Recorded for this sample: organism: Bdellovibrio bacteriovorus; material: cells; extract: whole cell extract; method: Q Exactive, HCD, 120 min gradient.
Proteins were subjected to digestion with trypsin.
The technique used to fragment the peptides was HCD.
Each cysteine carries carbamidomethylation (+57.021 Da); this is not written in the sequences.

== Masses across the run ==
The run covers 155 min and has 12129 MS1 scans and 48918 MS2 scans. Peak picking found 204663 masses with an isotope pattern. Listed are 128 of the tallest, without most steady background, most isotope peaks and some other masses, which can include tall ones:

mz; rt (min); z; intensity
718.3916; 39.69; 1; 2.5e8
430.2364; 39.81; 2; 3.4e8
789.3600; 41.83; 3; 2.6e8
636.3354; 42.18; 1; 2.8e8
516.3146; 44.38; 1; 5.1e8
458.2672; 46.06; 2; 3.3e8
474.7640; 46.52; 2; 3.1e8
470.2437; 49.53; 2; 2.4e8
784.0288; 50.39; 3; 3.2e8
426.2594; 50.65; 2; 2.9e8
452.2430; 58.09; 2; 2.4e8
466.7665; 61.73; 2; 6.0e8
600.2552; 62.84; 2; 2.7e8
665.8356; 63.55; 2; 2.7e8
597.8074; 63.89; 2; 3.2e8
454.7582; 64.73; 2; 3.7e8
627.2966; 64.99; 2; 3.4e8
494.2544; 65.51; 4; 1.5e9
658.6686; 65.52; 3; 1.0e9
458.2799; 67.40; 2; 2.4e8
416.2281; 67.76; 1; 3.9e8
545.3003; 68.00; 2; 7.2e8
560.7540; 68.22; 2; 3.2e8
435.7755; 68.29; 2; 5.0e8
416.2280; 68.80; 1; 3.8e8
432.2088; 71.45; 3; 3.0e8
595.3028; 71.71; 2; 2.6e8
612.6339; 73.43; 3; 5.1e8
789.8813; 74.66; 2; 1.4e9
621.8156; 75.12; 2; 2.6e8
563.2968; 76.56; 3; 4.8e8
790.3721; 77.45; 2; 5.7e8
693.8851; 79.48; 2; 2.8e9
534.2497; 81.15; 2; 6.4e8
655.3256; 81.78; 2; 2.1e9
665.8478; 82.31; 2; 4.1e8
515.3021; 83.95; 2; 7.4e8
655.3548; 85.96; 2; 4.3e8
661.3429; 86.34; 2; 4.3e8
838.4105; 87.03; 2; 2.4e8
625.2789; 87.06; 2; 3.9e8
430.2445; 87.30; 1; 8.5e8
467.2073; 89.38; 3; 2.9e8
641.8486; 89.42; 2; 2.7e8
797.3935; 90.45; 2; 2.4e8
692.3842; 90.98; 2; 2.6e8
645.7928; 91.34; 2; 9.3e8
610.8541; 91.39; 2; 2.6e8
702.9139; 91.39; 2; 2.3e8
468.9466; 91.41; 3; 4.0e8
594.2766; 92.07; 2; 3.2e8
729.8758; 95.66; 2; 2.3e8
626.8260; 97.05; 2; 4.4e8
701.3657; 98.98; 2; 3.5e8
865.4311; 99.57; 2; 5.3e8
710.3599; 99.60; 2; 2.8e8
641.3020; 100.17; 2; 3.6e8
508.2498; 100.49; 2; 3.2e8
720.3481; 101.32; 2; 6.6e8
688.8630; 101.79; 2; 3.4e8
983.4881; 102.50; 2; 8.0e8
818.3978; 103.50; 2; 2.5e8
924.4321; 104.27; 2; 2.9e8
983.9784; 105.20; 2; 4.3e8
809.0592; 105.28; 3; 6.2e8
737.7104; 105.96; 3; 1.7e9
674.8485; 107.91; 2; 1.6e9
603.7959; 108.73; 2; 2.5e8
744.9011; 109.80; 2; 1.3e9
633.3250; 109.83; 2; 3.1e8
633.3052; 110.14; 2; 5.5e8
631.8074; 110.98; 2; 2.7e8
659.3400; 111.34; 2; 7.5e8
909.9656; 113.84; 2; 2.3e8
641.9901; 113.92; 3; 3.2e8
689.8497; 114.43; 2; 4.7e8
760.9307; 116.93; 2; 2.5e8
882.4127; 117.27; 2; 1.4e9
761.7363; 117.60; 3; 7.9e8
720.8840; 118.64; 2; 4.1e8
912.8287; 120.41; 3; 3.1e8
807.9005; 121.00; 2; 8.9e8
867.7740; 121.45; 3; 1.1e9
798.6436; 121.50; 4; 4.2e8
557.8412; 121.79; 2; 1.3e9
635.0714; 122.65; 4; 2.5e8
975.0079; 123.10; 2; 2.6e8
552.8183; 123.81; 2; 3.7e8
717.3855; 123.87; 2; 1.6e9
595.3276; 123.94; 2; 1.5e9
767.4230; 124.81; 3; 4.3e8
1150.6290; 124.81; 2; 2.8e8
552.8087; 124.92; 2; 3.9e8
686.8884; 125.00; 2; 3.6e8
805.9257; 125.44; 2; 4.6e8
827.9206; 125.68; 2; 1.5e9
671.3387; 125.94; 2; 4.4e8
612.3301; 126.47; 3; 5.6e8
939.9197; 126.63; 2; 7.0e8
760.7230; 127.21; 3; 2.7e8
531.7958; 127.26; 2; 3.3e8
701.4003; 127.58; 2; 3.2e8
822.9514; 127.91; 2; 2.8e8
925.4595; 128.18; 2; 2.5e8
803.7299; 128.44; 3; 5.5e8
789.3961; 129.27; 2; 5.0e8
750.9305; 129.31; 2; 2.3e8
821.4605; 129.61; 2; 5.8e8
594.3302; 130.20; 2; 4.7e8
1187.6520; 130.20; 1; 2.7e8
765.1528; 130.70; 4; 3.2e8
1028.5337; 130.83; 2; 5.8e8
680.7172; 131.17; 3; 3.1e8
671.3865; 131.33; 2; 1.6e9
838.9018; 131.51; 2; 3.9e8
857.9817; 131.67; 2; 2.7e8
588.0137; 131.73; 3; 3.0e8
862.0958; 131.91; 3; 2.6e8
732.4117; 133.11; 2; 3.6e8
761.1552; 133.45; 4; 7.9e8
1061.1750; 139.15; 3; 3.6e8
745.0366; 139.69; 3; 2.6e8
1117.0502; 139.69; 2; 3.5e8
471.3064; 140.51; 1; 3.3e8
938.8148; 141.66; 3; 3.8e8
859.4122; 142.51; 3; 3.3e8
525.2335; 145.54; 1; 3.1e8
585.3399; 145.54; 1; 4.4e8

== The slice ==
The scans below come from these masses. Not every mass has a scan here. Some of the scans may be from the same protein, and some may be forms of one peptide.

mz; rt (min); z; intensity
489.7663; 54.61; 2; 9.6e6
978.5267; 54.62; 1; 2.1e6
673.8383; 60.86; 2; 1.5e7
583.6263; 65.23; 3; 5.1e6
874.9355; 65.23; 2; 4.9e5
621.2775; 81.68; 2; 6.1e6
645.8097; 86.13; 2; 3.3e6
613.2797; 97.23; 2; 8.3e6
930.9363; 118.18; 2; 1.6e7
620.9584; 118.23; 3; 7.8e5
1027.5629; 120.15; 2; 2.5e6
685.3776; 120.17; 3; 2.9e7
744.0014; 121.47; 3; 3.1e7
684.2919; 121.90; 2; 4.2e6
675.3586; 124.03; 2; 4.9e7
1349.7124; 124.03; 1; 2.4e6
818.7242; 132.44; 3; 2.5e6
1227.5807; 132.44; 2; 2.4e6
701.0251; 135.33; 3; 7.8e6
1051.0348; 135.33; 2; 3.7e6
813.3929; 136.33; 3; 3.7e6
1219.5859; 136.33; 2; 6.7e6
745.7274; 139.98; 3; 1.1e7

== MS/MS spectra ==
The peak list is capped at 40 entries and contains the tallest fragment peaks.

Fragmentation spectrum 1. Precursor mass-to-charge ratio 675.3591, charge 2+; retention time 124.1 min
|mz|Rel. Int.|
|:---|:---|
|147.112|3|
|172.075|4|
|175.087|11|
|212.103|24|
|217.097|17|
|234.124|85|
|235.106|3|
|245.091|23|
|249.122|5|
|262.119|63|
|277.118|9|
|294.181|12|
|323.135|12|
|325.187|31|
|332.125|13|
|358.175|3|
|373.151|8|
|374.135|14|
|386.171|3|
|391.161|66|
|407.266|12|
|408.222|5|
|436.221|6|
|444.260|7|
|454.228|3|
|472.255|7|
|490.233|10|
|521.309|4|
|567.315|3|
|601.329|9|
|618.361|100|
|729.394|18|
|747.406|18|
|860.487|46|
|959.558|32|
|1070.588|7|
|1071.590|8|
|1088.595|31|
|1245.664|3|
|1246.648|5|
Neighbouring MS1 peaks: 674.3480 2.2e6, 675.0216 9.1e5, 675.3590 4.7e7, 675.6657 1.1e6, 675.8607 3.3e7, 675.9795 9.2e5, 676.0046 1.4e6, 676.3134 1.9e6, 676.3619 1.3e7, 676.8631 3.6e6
Assignment: NFEVIEPNLFK
Estimated probability: 99%
Lower-ranked matches: none
Protein: Pyruvate carboxylase (Bd3861, Q6MGR3)
Peak assignments: y(1) 147.11, internal-PN 212.10, a(2) 234.12, b(2)-NH3 245.09, internal-FE-CO 249.12, b(2) 262.12, internal-FE 277.12, y(2) 294.18, internal-PNL 325.19, b(3)-H2O 373.15, b(3)-NH3 374.14, b(3) 391.16, y(3) 407.27, internal-IEPN 454.23, internal-PNLF 472.26, b(4) 490.23, y(4) 521.31, y(5)-NH3 601.33, y(5) 618.36, y(6)-H2O 729.39, y(6) 747.41, y(7) 860.49, y(8) 959.56, y(9)-H2O 1070.59, y(9)-H2O iso1 1071.59, y(9) 1088.60

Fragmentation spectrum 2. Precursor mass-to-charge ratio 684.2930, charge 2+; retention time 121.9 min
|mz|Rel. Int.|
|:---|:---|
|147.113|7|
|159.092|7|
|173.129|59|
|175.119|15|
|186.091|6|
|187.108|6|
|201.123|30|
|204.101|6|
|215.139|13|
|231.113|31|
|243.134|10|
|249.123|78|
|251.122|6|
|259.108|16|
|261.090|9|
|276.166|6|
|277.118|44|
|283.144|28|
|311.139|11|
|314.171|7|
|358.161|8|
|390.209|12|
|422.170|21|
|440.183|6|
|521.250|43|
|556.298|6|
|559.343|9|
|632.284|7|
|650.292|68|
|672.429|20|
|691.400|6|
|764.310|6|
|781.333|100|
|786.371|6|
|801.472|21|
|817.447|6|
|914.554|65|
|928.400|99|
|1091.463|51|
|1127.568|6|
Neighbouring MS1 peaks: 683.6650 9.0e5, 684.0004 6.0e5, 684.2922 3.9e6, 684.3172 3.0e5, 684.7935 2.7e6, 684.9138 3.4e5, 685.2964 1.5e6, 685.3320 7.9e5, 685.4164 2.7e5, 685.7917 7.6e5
Assignment: EFYFMEMNTR
Estimated probability: 99%
Lower-ranked matches: none
Protein: Pyruvate carboxylase (Bd3861, Q6MGR3)
Peak assignments: y(1) 175.12, a(2) 249.12, b(2)-H2O 259.11, internal-ME 261.09, y(2) 276.17, b(2) 277.12, internal-FY-CO 283.14, internal-FY 311.14, y(3) 390.21, b(3)-H2O 422.17, b(3) 440.18, y(4) 521.25, y(5)-H2O 632.28, y(5) 650.29, y(6)-NH3 764.31, y(6) 781.33, y(7) 928.40, y(8) 1091.46

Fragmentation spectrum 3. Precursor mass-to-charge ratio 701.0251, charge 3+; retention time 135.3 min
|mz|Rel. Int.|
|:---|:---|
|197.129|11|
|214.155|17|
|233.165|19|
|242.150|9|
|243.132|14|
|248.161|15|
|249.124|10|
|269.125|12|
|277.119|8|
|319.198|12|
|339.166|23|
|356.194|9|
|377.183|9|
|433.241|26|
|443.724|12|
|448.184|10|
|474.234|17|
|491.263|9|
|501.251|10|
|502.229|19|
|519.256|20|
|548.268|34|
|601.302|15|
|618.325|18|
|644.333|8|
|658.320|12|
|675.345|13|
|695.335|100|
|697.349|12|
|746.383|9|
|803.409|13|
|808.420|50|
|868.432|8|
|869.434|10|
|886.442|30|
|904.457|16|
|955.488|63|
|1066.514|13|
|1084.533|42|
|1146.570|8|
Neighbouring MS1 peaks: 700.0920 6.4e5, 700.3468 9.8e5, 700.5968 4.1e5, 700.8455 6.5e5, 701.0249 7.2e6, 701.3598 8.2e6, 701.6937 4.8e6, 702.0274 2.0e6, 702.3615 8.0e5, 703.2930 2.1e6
Assignment: QINYVGAGTIEFIFDNATK
Estimated probability: 99%
Lower-ranked matches: none
Protein: Pyruvate carboxylase (Bd3861, Q6MGR3)
Peak assignments: a(2) 214.16, b(2) 242.15, internal-IE 243.13, y(2) 248.16, internal-EF-CO 249.12, internal-EF 277.12, y(3) 319.20, b(3)-NH3 339.17, b(3) 356.19, internal-NYV 377.18, y(4) 433.24, internal-FDNA 448.18, a(4) 491.26, b(4)-H2O 501.25, b(4)-NH3 502.23, b(4) 519.26, y(5) 548.27, b(5)-NH3 601.30, b(5) 618.33, b(6)-NH3 658.32, b(6) 675.35, y(6) 695.34, b(7) 746.38, b(8) 803.41, y(7) 808.42, b(9)-H2O 886.44, b(9) 904.46, y(8) 955.49, y(9)-H2O 1066.51, y(9) 1084.53, b(11) 1146.57

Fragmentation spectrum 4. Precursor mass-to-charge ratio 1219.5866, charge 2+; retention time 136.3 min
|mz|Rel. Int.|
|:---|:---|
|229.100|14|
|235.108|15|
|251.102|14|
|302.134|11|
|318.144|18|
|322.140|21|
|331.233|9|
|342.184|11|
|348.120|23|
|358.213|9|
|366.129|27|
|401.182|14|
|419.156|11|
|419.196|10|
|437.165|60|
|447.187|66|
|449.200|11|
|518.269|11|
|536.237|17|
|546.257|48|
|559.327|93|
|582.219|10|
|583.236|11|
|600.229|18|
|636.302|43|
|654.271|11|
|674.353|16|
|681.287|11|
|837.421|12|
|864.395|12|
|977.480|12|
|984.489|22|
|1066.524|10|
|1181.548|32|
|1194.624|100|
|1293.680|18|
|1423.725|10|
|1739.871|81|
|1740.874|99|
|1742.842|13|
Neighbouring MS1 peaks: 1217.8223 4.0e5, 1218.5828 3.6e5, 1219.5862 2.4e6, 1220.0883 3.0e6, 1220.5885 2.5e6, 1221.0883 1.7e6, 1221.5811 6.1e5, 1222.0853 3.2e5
Assignment: VDSYAYPGYEVPIFYDPMIAK
Estimated probability: 99%
Lower-ranked matches: none
Protein: Pyruvate carboxylase (Bd3861, Q6MGR3)
Peak assignments: internal-PM 229.10, internal-YA 235.11, internal-SY 251.10, b(3) 302.13, internal-YPG 318.14, internal-SYA 322.14, y(3) 331.23, internal-PMI 342.18, internal-DSY-H2O 348.12, internal-PIF 358.21, internal-DSY 366.13, internal-DSYA 437.17, b(4)-H2O 447.19, internal-GYEV 449.20, b(5) 536.24, internal-PGYEV 546.26, y(5) 559.33, internal-PIFYD 636.30, y(6) 674.35, b(6)-H2O 681.29, y(7) 837.42, y(8) 984.49, y(10) 1194.62, y(11) 1293.68, y(15) 1739.87, y(15) iso1 1740.87

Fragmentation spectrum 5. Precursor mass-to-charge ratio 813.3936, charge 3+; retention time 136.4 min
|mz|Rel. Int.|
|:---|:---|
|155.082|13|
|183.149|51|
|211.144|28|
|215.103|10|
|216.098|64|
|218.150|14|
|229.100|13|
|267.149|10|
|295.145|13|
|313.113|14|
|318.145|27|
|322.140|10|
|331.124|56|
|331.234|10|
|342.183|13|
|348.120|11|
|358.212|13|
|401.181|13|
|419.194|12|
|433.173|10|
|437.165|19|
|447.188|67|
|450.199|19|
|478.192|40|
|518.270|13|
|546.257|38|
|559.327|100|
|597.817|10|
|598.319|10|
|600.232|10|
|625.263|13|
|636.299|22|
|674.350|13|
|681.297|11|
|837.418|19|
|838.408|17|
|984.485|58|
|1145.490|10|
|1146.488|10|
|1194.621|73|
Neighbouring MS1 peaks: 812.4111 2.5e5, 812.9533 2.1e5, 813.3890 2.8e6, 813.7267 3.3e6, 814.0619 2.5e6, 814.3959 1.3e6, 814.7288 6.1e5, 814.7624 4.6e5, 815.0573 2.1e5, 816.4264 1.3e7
The same neutral mass as scan 4, in a different charge state and at about the same time. Recurring here: that scan's y(3), y(5), y(6), y(7), y(8) and y(10).
Assignment: VDSYAYPGYEVPIFYDPMIAK
Estimated probability: 90%
Lower-ranked matches: none
Protein: Pyruvate carboxylase (Bd3861, Q6MGR3)
Peak assignments: internal-PG 155.08, internal-PI-CO 183.15, internal-PI 211.14, b(2) 215.10, y(2) 218.15, internal-PM 229.10, internal-YPG 318.15, internal-SYA 322.14, y(3) 331.23, internal-PMI 342.18, internal-PIF 358.21, internal-DSYA 437.17, b(4)-H2O 447.19, internal-PGYEV 546.26, y(5) 559.33, y(10)(2+) 597.82, y(10)(2+) iso1 598.32, internal-PIFYD 636.30, y(6) 674.35, y(7) 837.42, y(8) 984.49, y(10) 1194.62

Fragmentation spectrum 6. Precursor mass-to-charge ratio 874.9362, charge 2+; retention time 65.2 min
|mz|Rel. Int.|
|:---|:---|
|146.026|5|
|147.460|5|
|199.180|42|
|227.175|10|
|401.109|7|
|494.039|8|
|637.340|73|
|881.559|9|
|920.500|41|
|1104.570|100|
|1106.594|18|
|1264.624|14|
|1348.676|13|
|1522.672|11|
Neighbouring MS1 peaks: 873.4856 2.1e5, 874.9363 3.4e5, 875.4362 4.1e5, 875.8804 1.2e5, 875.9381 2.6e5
Assignment: IIEECPSPSVPHEVR
Estimated probability: 90%
Lower-ranked matches: none
Protein: Pyruvate carboxylase (Bd3861, Q6MGR3)
Peak assignments: a(2) 199.18, b(2) 227.18, y(5) 637.34, y(8) 920.50, y(10) 1104.57, y(11) 1264.62, y(13) 1522.67

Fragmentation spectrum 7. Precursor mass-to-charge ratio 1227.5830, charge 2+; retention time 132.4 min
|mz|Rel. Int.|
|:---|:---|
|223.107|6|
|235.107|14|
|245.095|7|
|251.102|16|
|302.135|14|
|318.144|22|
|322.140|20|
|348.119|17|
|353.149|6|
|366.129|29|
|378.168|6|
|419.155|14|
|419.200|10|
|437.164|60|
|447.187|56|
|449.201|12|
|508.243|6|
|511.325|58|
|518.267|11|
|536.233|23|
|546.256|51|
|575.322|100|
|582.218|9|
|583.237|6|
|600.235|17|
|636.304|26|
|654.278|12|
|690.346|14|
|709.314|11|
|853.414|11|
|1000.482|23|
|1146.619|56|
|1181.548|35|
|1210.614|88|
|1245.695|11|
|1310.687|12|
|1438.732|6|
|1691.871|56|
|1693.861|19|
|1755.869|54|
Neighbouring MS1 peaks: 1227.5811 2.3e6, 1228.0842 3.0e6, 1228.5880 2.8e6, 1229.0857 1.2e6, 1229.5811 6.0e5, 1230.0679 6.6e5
Against scan 5, the neutral mass is about 15.99 Da heavier. Moved by the same mass: that scan's y(5) to 575.32, y(6) to 690.35, y(7) to 853.41, y(8) to 1000.48, y(10) to 1210.61.
Assignment: VDSYAYPGYEVPIFYDPM[Oxidation]IAK
Estimated probability: 90%
Lower-ranked matches: none
Protein: Pyruvate carboxylase (Bd3861, Q6MGR3)
Peak assignments: b(3) 302.14, internal-YPG 318.14, internal-SYA 322.14, internal-DSY-H2O 348.12, internal-DSY 366.13, internal-DSYA 437.16, b(4)-H2O 447.19, internal-GYEV 449.20, a(5) 508.24, y(5)-CH4SO 511.33, b(5) 536.23, internal-PGYEV 546.26, y(5) 575.32, internal-PIFYD 636.30, y(6) 690.35, y(7) 853.41, y(8) 1000.48, y(10)-CH4SO 1146.62, y(10) 1210.61, y(11)-CH4SO 1245.70, y(12) 1438.73, y(15)-CH4SO 1691.87, y(15) 1755.87

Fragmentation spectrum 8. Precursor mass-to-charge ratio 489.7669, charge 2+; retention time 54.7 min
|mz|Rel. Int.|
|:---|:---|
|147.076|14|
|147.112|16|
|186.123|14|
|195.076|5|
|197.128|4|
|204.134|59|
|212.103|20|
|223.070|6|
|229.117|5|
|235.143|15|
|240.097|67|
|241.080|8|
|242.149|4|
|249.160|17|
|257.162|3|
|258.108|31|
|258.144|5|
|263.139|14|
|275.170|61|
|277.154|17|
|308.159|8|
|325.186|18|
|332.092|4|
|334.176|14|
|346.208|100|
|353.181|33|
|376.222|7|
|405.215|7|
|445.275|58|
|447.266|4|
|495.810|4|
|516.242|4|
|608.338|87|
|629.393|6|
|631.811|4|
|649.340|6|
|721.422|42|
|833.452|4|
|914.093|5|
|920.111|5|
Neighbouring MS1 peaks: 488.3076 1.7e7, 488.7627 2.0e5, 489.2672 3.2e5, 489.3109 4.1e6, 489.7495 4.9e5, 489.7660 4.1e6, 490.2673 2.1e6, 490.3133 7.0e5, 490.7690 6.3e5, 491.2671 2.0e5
Assignment: EQIYVAAGK
Estimated probability: 99%
Lower-ranked matches: none
Protein: Pyruvate carboxylase (Bd3861, Q6MGR3)
Peak assignments: y(1) 147.11, y(2)-H2O 186.12, y(2) 204.13, internal-YV-CO 235.14, b(2)-H2O 240.10, b(2)-NH3 241.08, internal-QI 242.15, internal-IY-CO 249.16, y(3)-H2O 257.16, b(2) 258.11, y(3)-NH3 258.14, internal-YV 263.14, y(3) 275.17, internal-IY 277.15, internal-YVA 334.18, y(4) 346.21, b(3)-H2O 353.18, internal-IYV 376.22, internal-QIY 405.22, y(5) 445.28, b(4)-H2O 516.24, y(6) 608.34, y(7) 721.42

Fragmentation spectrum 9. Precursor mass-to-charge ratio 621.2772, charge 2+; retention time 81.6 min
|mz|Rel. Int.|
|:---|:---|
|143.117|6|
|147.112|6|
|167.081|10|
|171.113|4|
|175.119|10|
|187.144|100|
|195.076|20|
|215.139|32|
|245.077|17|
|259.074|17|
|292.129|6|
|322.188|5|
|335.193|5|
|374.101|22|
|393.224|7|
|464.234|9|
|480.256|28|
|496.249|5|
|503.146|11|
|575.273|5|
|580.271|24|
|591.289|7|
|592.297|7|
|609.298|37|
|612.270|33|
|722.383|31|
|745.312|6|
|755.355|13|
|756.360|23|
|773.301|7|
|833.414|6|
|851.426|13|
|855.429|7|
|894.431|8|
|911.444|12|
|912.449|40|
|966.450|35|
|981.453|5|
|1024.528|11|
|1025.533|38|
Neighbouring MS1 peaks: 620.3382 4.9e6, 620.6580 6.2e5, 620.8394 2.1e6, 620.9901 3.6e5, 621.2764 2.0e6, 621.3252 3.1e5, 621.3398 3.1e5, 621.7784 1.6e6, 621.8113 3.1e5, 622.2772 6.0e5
Assignment: QM[Oxidation]DELESAFR
Estimated probability: 99%
Lower-ranked matches: none
Protein: Pyruvate carboxylase (Bd3861, Q6MGR3)
Peak assignments: y(1) 175.12, b(2)-NH3 259.07, y(2) 322.19, b(3)-NH3 374.10, y(3) 393.22, y(4) 480.26, b(4)-NH3 503.15, y(5)-H2O 591.29, y(5) 609.30, p-H2O(2+) 612.27, y(6) 722.38, y(7)-H2O 833.41, y(7) 851.43, y(8) 966.45
Probably co-isolated: TILGVYQETSK (2+), giving y(1) 147.11, b(2) 215.14, y(3) 335.19, y(4) 464.23, y(5) 592.30, y(6) 755.36, y(8) 911.44, y(9) 1024.53

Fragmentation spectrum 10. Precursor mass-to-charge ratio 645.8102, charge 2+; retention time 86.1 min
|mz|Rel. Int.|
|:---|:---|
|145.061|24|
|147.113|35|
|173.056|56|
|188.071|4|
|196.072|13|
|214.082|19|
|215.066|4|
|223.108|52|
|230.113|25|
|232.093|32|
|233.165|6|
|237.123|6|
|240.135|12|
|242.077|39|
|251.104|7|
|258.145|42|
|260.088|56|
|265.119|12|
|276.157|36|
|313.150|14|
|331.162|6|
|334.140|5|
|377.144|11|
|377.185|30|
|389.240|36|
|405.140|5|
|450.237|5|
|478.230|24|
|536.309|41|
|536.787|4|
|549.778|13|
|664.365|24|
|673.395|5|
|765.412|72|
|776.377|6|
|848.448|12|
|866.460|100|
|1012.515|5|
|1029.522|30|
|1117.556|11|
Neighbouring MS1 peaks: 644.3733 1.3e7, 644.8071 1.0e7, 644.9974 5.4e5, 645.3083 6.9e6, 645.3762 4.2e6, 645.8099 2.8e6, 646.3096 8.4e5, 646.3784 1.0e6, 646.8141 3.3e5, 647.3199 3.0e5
Assignment: DGSYTTQFIEK selected as M+2
Estimated probability: 99%
Lower-ranked matches: none
Protein: Pyruvate carboxylase (Bd3861, Q6MGR3)
Peak assignments: a(2) 145.06, y(1) 147.11, b(2) 173.06, internal-SY-CO 223.11, internal-TQ 230.11, a(3) 232.09, internal-YT-CO 237.12, b(3)-H2O 242.08, internal-SY 251.10, y(2)-H2O 258.15, b(3) 260.09, internal-YT 265.12, y(2) 276.16, internal-TTQ-H2O 313.15, internal-TTQ 331.16, y(3) 389.24, b(4)-H2O 405.14, internal-TTQF 478.23, y(4) 536.31, y(9)-H2O(2+) 549.78, y(5) 664.37, y(6) 765.41, y(7)-H2O 848.45, y(7) 866.46, y(8) 1029.52

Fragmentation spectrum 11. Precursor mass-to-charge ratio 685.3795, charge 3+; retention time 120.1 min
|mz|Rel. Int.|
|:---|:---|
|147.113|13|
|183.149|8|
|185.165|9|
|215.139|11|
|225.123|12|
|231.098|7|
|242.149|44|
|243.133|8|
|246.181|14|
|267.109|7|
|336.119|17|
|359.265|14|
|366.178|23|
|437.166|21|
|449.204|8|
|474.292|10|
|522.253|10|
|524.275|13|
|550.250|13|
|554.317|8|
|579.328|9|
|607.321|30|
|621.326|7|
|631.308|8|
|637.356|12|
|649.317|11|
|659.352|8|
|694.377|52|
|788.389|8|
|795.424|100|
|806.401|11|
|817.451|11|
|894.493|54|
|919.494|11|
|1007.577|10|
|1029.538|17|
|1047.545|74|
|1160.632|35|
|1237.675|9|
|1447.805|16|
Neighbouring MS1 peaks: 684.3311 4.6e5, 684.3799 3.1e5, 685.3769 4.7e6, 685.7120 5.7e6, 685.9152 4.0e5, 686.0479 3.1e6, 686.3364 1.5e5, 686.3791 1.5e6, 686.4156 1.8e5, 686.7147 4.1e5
Assignment: LQVEHPITEIVTGYDLVK
Estimated probability: 99%
Lower-ranked matches: none
Protein: Pyruvate carboxylase (Bd3861, Q6MGR3)
Peak assignments: y(1) 147.11, internal-IT 215.14, b(2)-NH3 225.12, internal-TE 231.10, b(2) 242.15, internal-EI 243.13, y(2) 246.18, internal-EH 267.11, internal-GYD 336.12, y(3) 359.27, internal-VEH 366.18, internal-TGYD 437.17, internal-GYDL 449.20, y(4) 474.29, b(9)(2+) 524.28, internal-PITEI 554.32, a(5) 579.33, b(5) 607.32, y(5) 637.36, y(6) 694.38, y(7) 795.42, b(7) 817.45, y(8) 894.49, y(9) 1007.58, b(9)-H2O 1029.54, b(9) 1047.55, b(10) 1160.63, y(11) 1237.68, y(13) 1447.81

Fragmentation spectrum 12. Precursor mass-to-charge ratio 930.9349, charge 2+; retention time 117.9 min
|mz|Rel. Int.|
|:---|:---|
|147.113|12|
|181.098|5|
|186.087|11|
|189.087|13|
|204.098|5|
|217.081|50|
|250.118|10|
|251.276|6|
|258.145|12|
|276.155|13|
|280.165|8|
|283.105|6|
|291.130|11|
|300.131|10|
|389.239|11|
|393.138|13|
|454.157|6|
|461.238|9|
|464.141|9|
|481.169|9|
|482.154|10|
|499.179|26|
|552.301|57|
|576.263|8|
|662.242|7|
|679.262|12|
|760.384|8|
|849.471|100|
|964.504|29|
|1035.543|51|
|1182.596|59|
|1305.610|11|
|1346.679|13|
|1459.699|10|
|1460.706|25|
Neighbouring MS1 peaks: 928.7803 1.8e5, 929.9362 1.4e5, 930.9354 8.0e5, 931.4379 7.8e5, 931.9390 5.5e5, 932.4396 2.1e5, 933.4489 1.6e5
Assignment: SEGQNYFADPTVYIEK
Estimated probability: 99%
Lower-ranked matches: none
Protein: Pyruvate carboxylase (Bd3861, Q6MGR3)
Peak assignments: y(1) 147.11, internal-GQ 186.09, a(2) 189.09, b(2) 217.08, y(2)-H2O 258.15, y(2) 276.16, internal-GQN 300.13, y(3) 389.24, internal-PTVY 461.24, b(5)-NH3 499.18, y(4) 552.30, b(6)-NH3 662.24, b(6) 679.26, y(7) 849.47, y(8) 964.50, y(9) 1035.54, y(10) 1182.60, y(12) 1459.70

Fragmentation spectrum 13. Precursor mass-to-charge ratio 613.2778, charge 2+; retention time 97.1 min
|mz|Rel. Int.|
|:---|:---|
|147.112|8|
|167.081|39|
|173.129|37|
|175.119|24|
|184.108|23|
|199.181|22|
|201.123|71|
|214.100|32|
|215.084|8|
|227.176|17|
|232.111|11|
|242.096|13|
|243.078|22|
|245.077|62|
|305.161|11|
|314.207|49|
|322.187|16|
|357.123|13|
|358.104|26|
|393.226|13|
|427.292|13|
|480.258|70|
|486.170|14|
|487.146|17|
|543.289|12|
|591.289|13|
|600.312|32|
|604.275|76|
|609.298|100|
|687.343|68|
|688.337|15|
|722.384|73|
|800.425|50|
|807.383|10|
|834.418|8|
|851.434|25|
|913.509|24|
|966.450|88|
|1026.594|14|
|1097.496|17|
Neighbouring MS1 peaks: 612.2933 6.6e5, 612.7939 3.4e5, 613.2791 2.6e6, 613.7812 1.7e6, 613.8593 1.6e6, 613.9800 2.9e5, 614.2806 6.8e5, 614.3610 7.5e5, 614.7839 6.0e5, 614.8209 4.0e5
Compared with scan 9, this peptide measures about 16.00 Da lighter. The peaks in common include that scan's y(1), y(2), y(3), y(4), y(5), y(6), y(7) and y(8).
Assignment: QMDELESAFR
Estimated probability: 99%
Lower-ranked matches: none
Protein: Pyruvate carboxylase (Bd3861, Q6MGR3)
Peak assignments: y(1) 175.12, a(2) 232.11, b(2)-H2O 242.10, b(2)-NH3 243.08, internal-DE 245.08, y(2)-NH3 305.16, y(2) 322.19, b(3)-H2O 357.12, b(3)-NH3 358.10, y(3) 393.23, y(4) 480.26, b(4)-H2O 486.17, b(4)-NH3 487.15, y(5)-H2O 591.29, p-H2O(2+) 604.28, y(5) 609.30, y(6) 722.38, y(7) 851.43, y(8) 966.45, y(9) 1097.50
Probably co-isolated: SILLLSGPNAGGK (2+), giving y(1) 147.11, b(2) 201.12, b(3) 314.21, b(4) 427.29, y(6) 543.29, y(7) 600.31, y(8) 687.34, y(9) 800.43, y(10) 913.51, y(11) 1026.59

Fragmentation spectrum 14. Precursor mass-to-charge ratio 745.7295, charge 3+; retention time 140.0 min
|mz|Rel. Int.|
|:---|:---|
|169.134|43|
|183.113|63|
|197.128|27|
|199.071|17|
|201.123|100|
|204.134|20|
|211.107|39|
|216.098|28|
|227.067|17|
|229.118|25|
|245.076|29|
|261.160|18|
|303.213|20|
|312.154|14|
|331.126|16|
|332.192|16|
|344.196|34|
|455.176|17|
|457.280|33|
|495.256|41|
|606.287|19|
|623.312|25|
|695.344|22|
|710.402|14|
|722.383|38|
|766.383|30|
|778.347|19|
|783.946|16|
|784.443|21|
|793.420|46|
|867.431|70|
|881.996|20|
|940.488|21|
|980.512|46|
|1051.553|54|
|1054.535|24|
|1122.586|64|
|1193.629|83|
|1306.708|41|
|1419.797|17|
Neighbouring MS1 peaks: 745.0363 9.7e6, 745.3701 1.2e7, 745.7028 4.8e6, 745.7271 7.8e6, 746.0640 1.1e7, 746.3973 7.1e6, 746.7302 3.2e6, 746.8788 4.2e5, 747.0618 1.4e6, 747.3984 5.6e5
Assignment: EVEDPVFLIAAAITAYNDRK
Estimated probability: 99%
Lower-ranked matches: none
Protein: Pyruvate carboxylase (Bd3861, Q6MGR3)
Peak assignments: internal-PV-CO 169.13, internal-PV 197.13, a(2) 201.12, b(2)-H2O 211.11, internal-ED-H2O 227.07, b(2) 229.12, internal-ED 245.08, internal-FL 261.16, y(2) 303.21, internal-DPV 312.15, internal-PVF 344.20, b(4)-H2O 455.18, internal-PVFL 457.28, y(5) 695.34, y(13)(2+) 710.40, y(6) 766.38, y(14)(2+) 783.95, y(14)(2+) iso1 784.44, y(7) 867.43, y(16)(2+) 882.00, y(8) 980.51, y(9) 1051.55, y(10) 1122.59, y(11) 1193.63, y(12) 1306.71, y(13) 1419.80
Probably co-isolated: NTDFFGLVDGLNFAVQYQGK (3+), giving y(2) 204.13, b(2) 216.10, b(3) 331.13, y(3) 332.19, y(4) 495.26, y(5) 623.31, y(6) 722.38, y(7) 793.42, y(8) 940.49, y(9) 1054.54

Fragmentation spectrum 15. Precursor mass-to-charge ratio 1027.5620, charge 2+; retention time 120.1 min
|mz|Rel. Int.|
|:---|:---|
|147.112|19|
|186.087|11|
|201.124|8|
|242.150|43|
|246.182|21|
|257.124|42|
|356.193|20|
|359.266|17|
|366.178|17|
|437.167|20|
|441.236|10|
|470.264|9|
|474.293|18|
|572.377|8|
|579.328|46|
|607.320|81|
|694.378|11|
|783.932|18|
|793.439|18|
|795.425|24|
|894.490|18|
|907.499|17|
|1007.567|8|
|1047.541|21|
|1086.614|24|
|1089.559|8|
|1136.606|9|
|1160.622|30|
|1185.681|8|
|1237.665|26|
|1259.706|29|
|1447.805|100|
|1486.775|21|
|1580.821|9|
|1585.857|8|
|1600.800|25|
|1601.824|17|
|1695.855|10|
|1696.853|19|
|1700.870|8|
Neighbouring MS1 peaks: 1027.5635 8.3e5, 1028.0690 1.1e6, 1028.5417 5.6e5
Same neutral mass as scan 11, at another charge and at about the same time. Shared peaks include that scan's y(3), y(4), y(6), y(7), y(8), y(9), y(11) and y(13).
Assignment: LQVEHPITEIVTGYDLVK
Estimated probability: 99%
Lower-ranked matches: none
Protein: Pyruvate carboxylase (Bd3861, Q6MGR3)
Peak assignments: y(1) 147.11, internal-VT 201.12, b(2) 242.15, y(2) 246.18, y(3) 359.27, internal-VEH 366.18, internal-TGYD 437.17, internal-PITE 441.24, b(4) 470.26, y(4) 474.29, a(5) 579.33, b(5) 607.32, y(6) 694.38, y(14)-H2O(2+) 783.93, y(7) 795.43, y(8) 894.49, y(9) 1007.57, b(9) 1047.54, y(10) 1136.61, b(10) 1160.62, y(11) 1237.67, b(11) 1259.71, y(13) 1447.81, b(14) 1580.82, b(15) 1695.86, y(15)-NH3 1696.85

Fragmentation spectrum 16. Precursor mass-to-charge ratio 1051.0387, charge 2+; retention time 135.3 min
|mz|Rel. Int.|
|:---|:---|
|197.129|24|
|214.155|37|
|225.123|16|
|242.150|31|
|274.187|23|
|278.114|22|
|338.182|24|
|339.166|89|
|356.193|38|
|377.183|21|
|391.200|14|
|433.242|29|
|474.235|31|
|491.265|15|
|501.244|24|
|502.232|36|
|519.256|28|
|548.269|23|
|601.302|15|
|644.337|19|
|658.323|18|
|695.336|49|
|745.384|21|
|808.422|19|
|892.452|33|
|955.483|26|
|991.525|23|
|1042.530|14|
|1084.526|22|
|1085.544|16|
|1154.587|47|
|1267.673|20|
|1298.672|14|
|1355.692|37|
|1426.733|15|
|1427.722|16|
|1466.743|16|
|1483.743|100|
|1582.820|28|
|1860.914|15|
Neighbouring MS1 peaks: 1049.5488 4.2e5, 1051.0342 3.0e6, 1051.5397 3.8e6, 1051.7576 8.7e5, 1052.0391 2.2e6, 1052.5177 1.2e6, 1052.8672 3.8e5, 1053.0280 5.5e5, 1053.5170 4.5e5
The same neutral mass as scan 3, in a different charge state and at about the same time. The peaks in common include scan 3's b(3), b(4), y(4), y(5), y(6), y(7), y(8) and y(9).
Assignment: QINYVGAGTIEFIFDNATK
Estimated probability: 99%
Lower-ranked matches: none
Protein: Pyruvate carboxylase (Bd3861, Q6MGR3)
Peak assignments: a(2) 214.16, b(2)-NH3 225.12, b(2) 242.15, internal-NY 278.11, b(3)-H2O 338.18, b(3)-NH3 339.17, b(3) 356.19, internal-NYV 377.18, internal-INY 391.20, y(4) 433.24, a(4) 491.27, b(4)-H2O 501.24, b(4)-NH3 502.23, b(4) 519.26, y(5) 548.27, b(5)-NH3 601.30, b(6)-NH3 658.32, y(6) 695.34, y(7) 808.42, y(8) 955.48, p-NH3(2+) 1042.53, y(9) 1084.53, y(11) 1298.67, y(12) 1355.69, y(13) 1426.73, y(14) 1483.74, y(15) 1582.82
Probably co-isolated: TDLFETEIYVFTPTGDVR (2+), giving y(2) 274.19, y(6) 644.34, y(7) 745.38, y(8) 892.45, y(9) 991.53, y(10) 1154.59, y(11) 1267.67

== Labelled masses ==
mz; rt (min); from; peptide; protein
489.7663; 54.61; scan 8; EQIYVAAGK; Pyruvate carboxylase (Q6MGR3)
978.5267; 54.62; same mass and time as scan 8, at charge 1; EQIYVAAGK; Pyruvate carboxylase (Q6MGR3)
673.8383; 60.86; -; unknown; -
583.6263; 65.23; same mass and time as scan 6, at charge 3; IIEECPSPSVPHEVR; Pyruvate carboxylase (Q6MGR3)
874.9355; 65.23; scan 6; IIEECPSPSVPHEVR; Pyruvate carboxylase (Q6MGR3)
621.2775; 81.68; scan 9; QM[Oxidation]DELESAFR; Pyruvate carboxylase (Q6MGR3)
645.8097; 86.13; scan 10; DGSYTTQFIEK selected as M+2; Pyruvate carboxylase (Q6MGR3)
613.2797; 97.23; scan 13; QMDELESAFR; Pyruvate carboxylase (Q6MGR3)
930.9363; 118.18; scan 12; SEGQNYFADPTVYIEK; Pyruvate carboxylase (Q6MGR3)
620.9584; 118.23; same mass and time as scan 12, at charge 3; SEGQNYFADPTVYIEK; Pyruvate carboxylase (Q6MGR3)
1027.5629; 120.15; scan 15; LQVEHPITEIVTGYDLVK; Pyruvate carboxylase (Q6MGR3)
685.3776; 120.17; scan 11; LQVEHPITEIVTGYDLVK; Pyruvate carboxylase (Q6MGR3)
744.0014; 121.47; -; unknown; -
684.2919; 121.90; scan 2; EFYFMEMNTR; Pyruvate carboxylase (Q6MGR3)
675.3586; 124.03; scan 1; NFEVIEPNLFK; Pyruvate carboxylase (Q6MGR3)
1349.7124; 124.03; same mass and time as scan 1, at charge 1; NFEVIEPNLFK; Pyruvate carboxylase (Q6MGR3)
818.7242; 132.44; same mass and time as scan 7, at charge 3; VDSYAYPGYEVPIFYDPM[Oxidation]IAK; Pyruvate carboxylase (Q6MGR3)
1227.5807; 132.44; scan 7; VDSYAYPGYEVPIFYDPM[Oxidation]IAK; Pyruvate carboxylase (Q6MGR3)
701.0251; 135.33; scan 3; QINYVGAGTIEFIFDNATK; Pyruvate carboxylase (Q6MGR3)
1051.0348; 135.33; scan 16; QINYVGAGTIEFIFDNATK; Pyruvate carboxylase (Q6MGR3)
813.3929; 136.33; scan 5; VDSYAYPGYEVPIFYDPMIAK; Pyruvate carboxylase (Q6MGR3)
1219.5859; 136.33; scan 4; VDSYAYPGYEVPIFYDPMIAK; Pyruvate carboxylase (Q6MGR3)
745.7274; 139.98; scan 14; EVEDPVFLIAAAITAYNDRK; Pyruvate carboxylase (Q6MGR3)

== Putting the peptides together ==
- Scans 1, 2, 3, 4, 5, 6, 7, 8, 9, 10, 11, 12, 13, 14, 15 and 16: 11 peptides of Pyruvate carboxylase (Bd3861, Q6MGR3). These scans cover residues 175-184, 188-203, 240-254, 267-322, 370-390 and 435-476 of its 500 residues.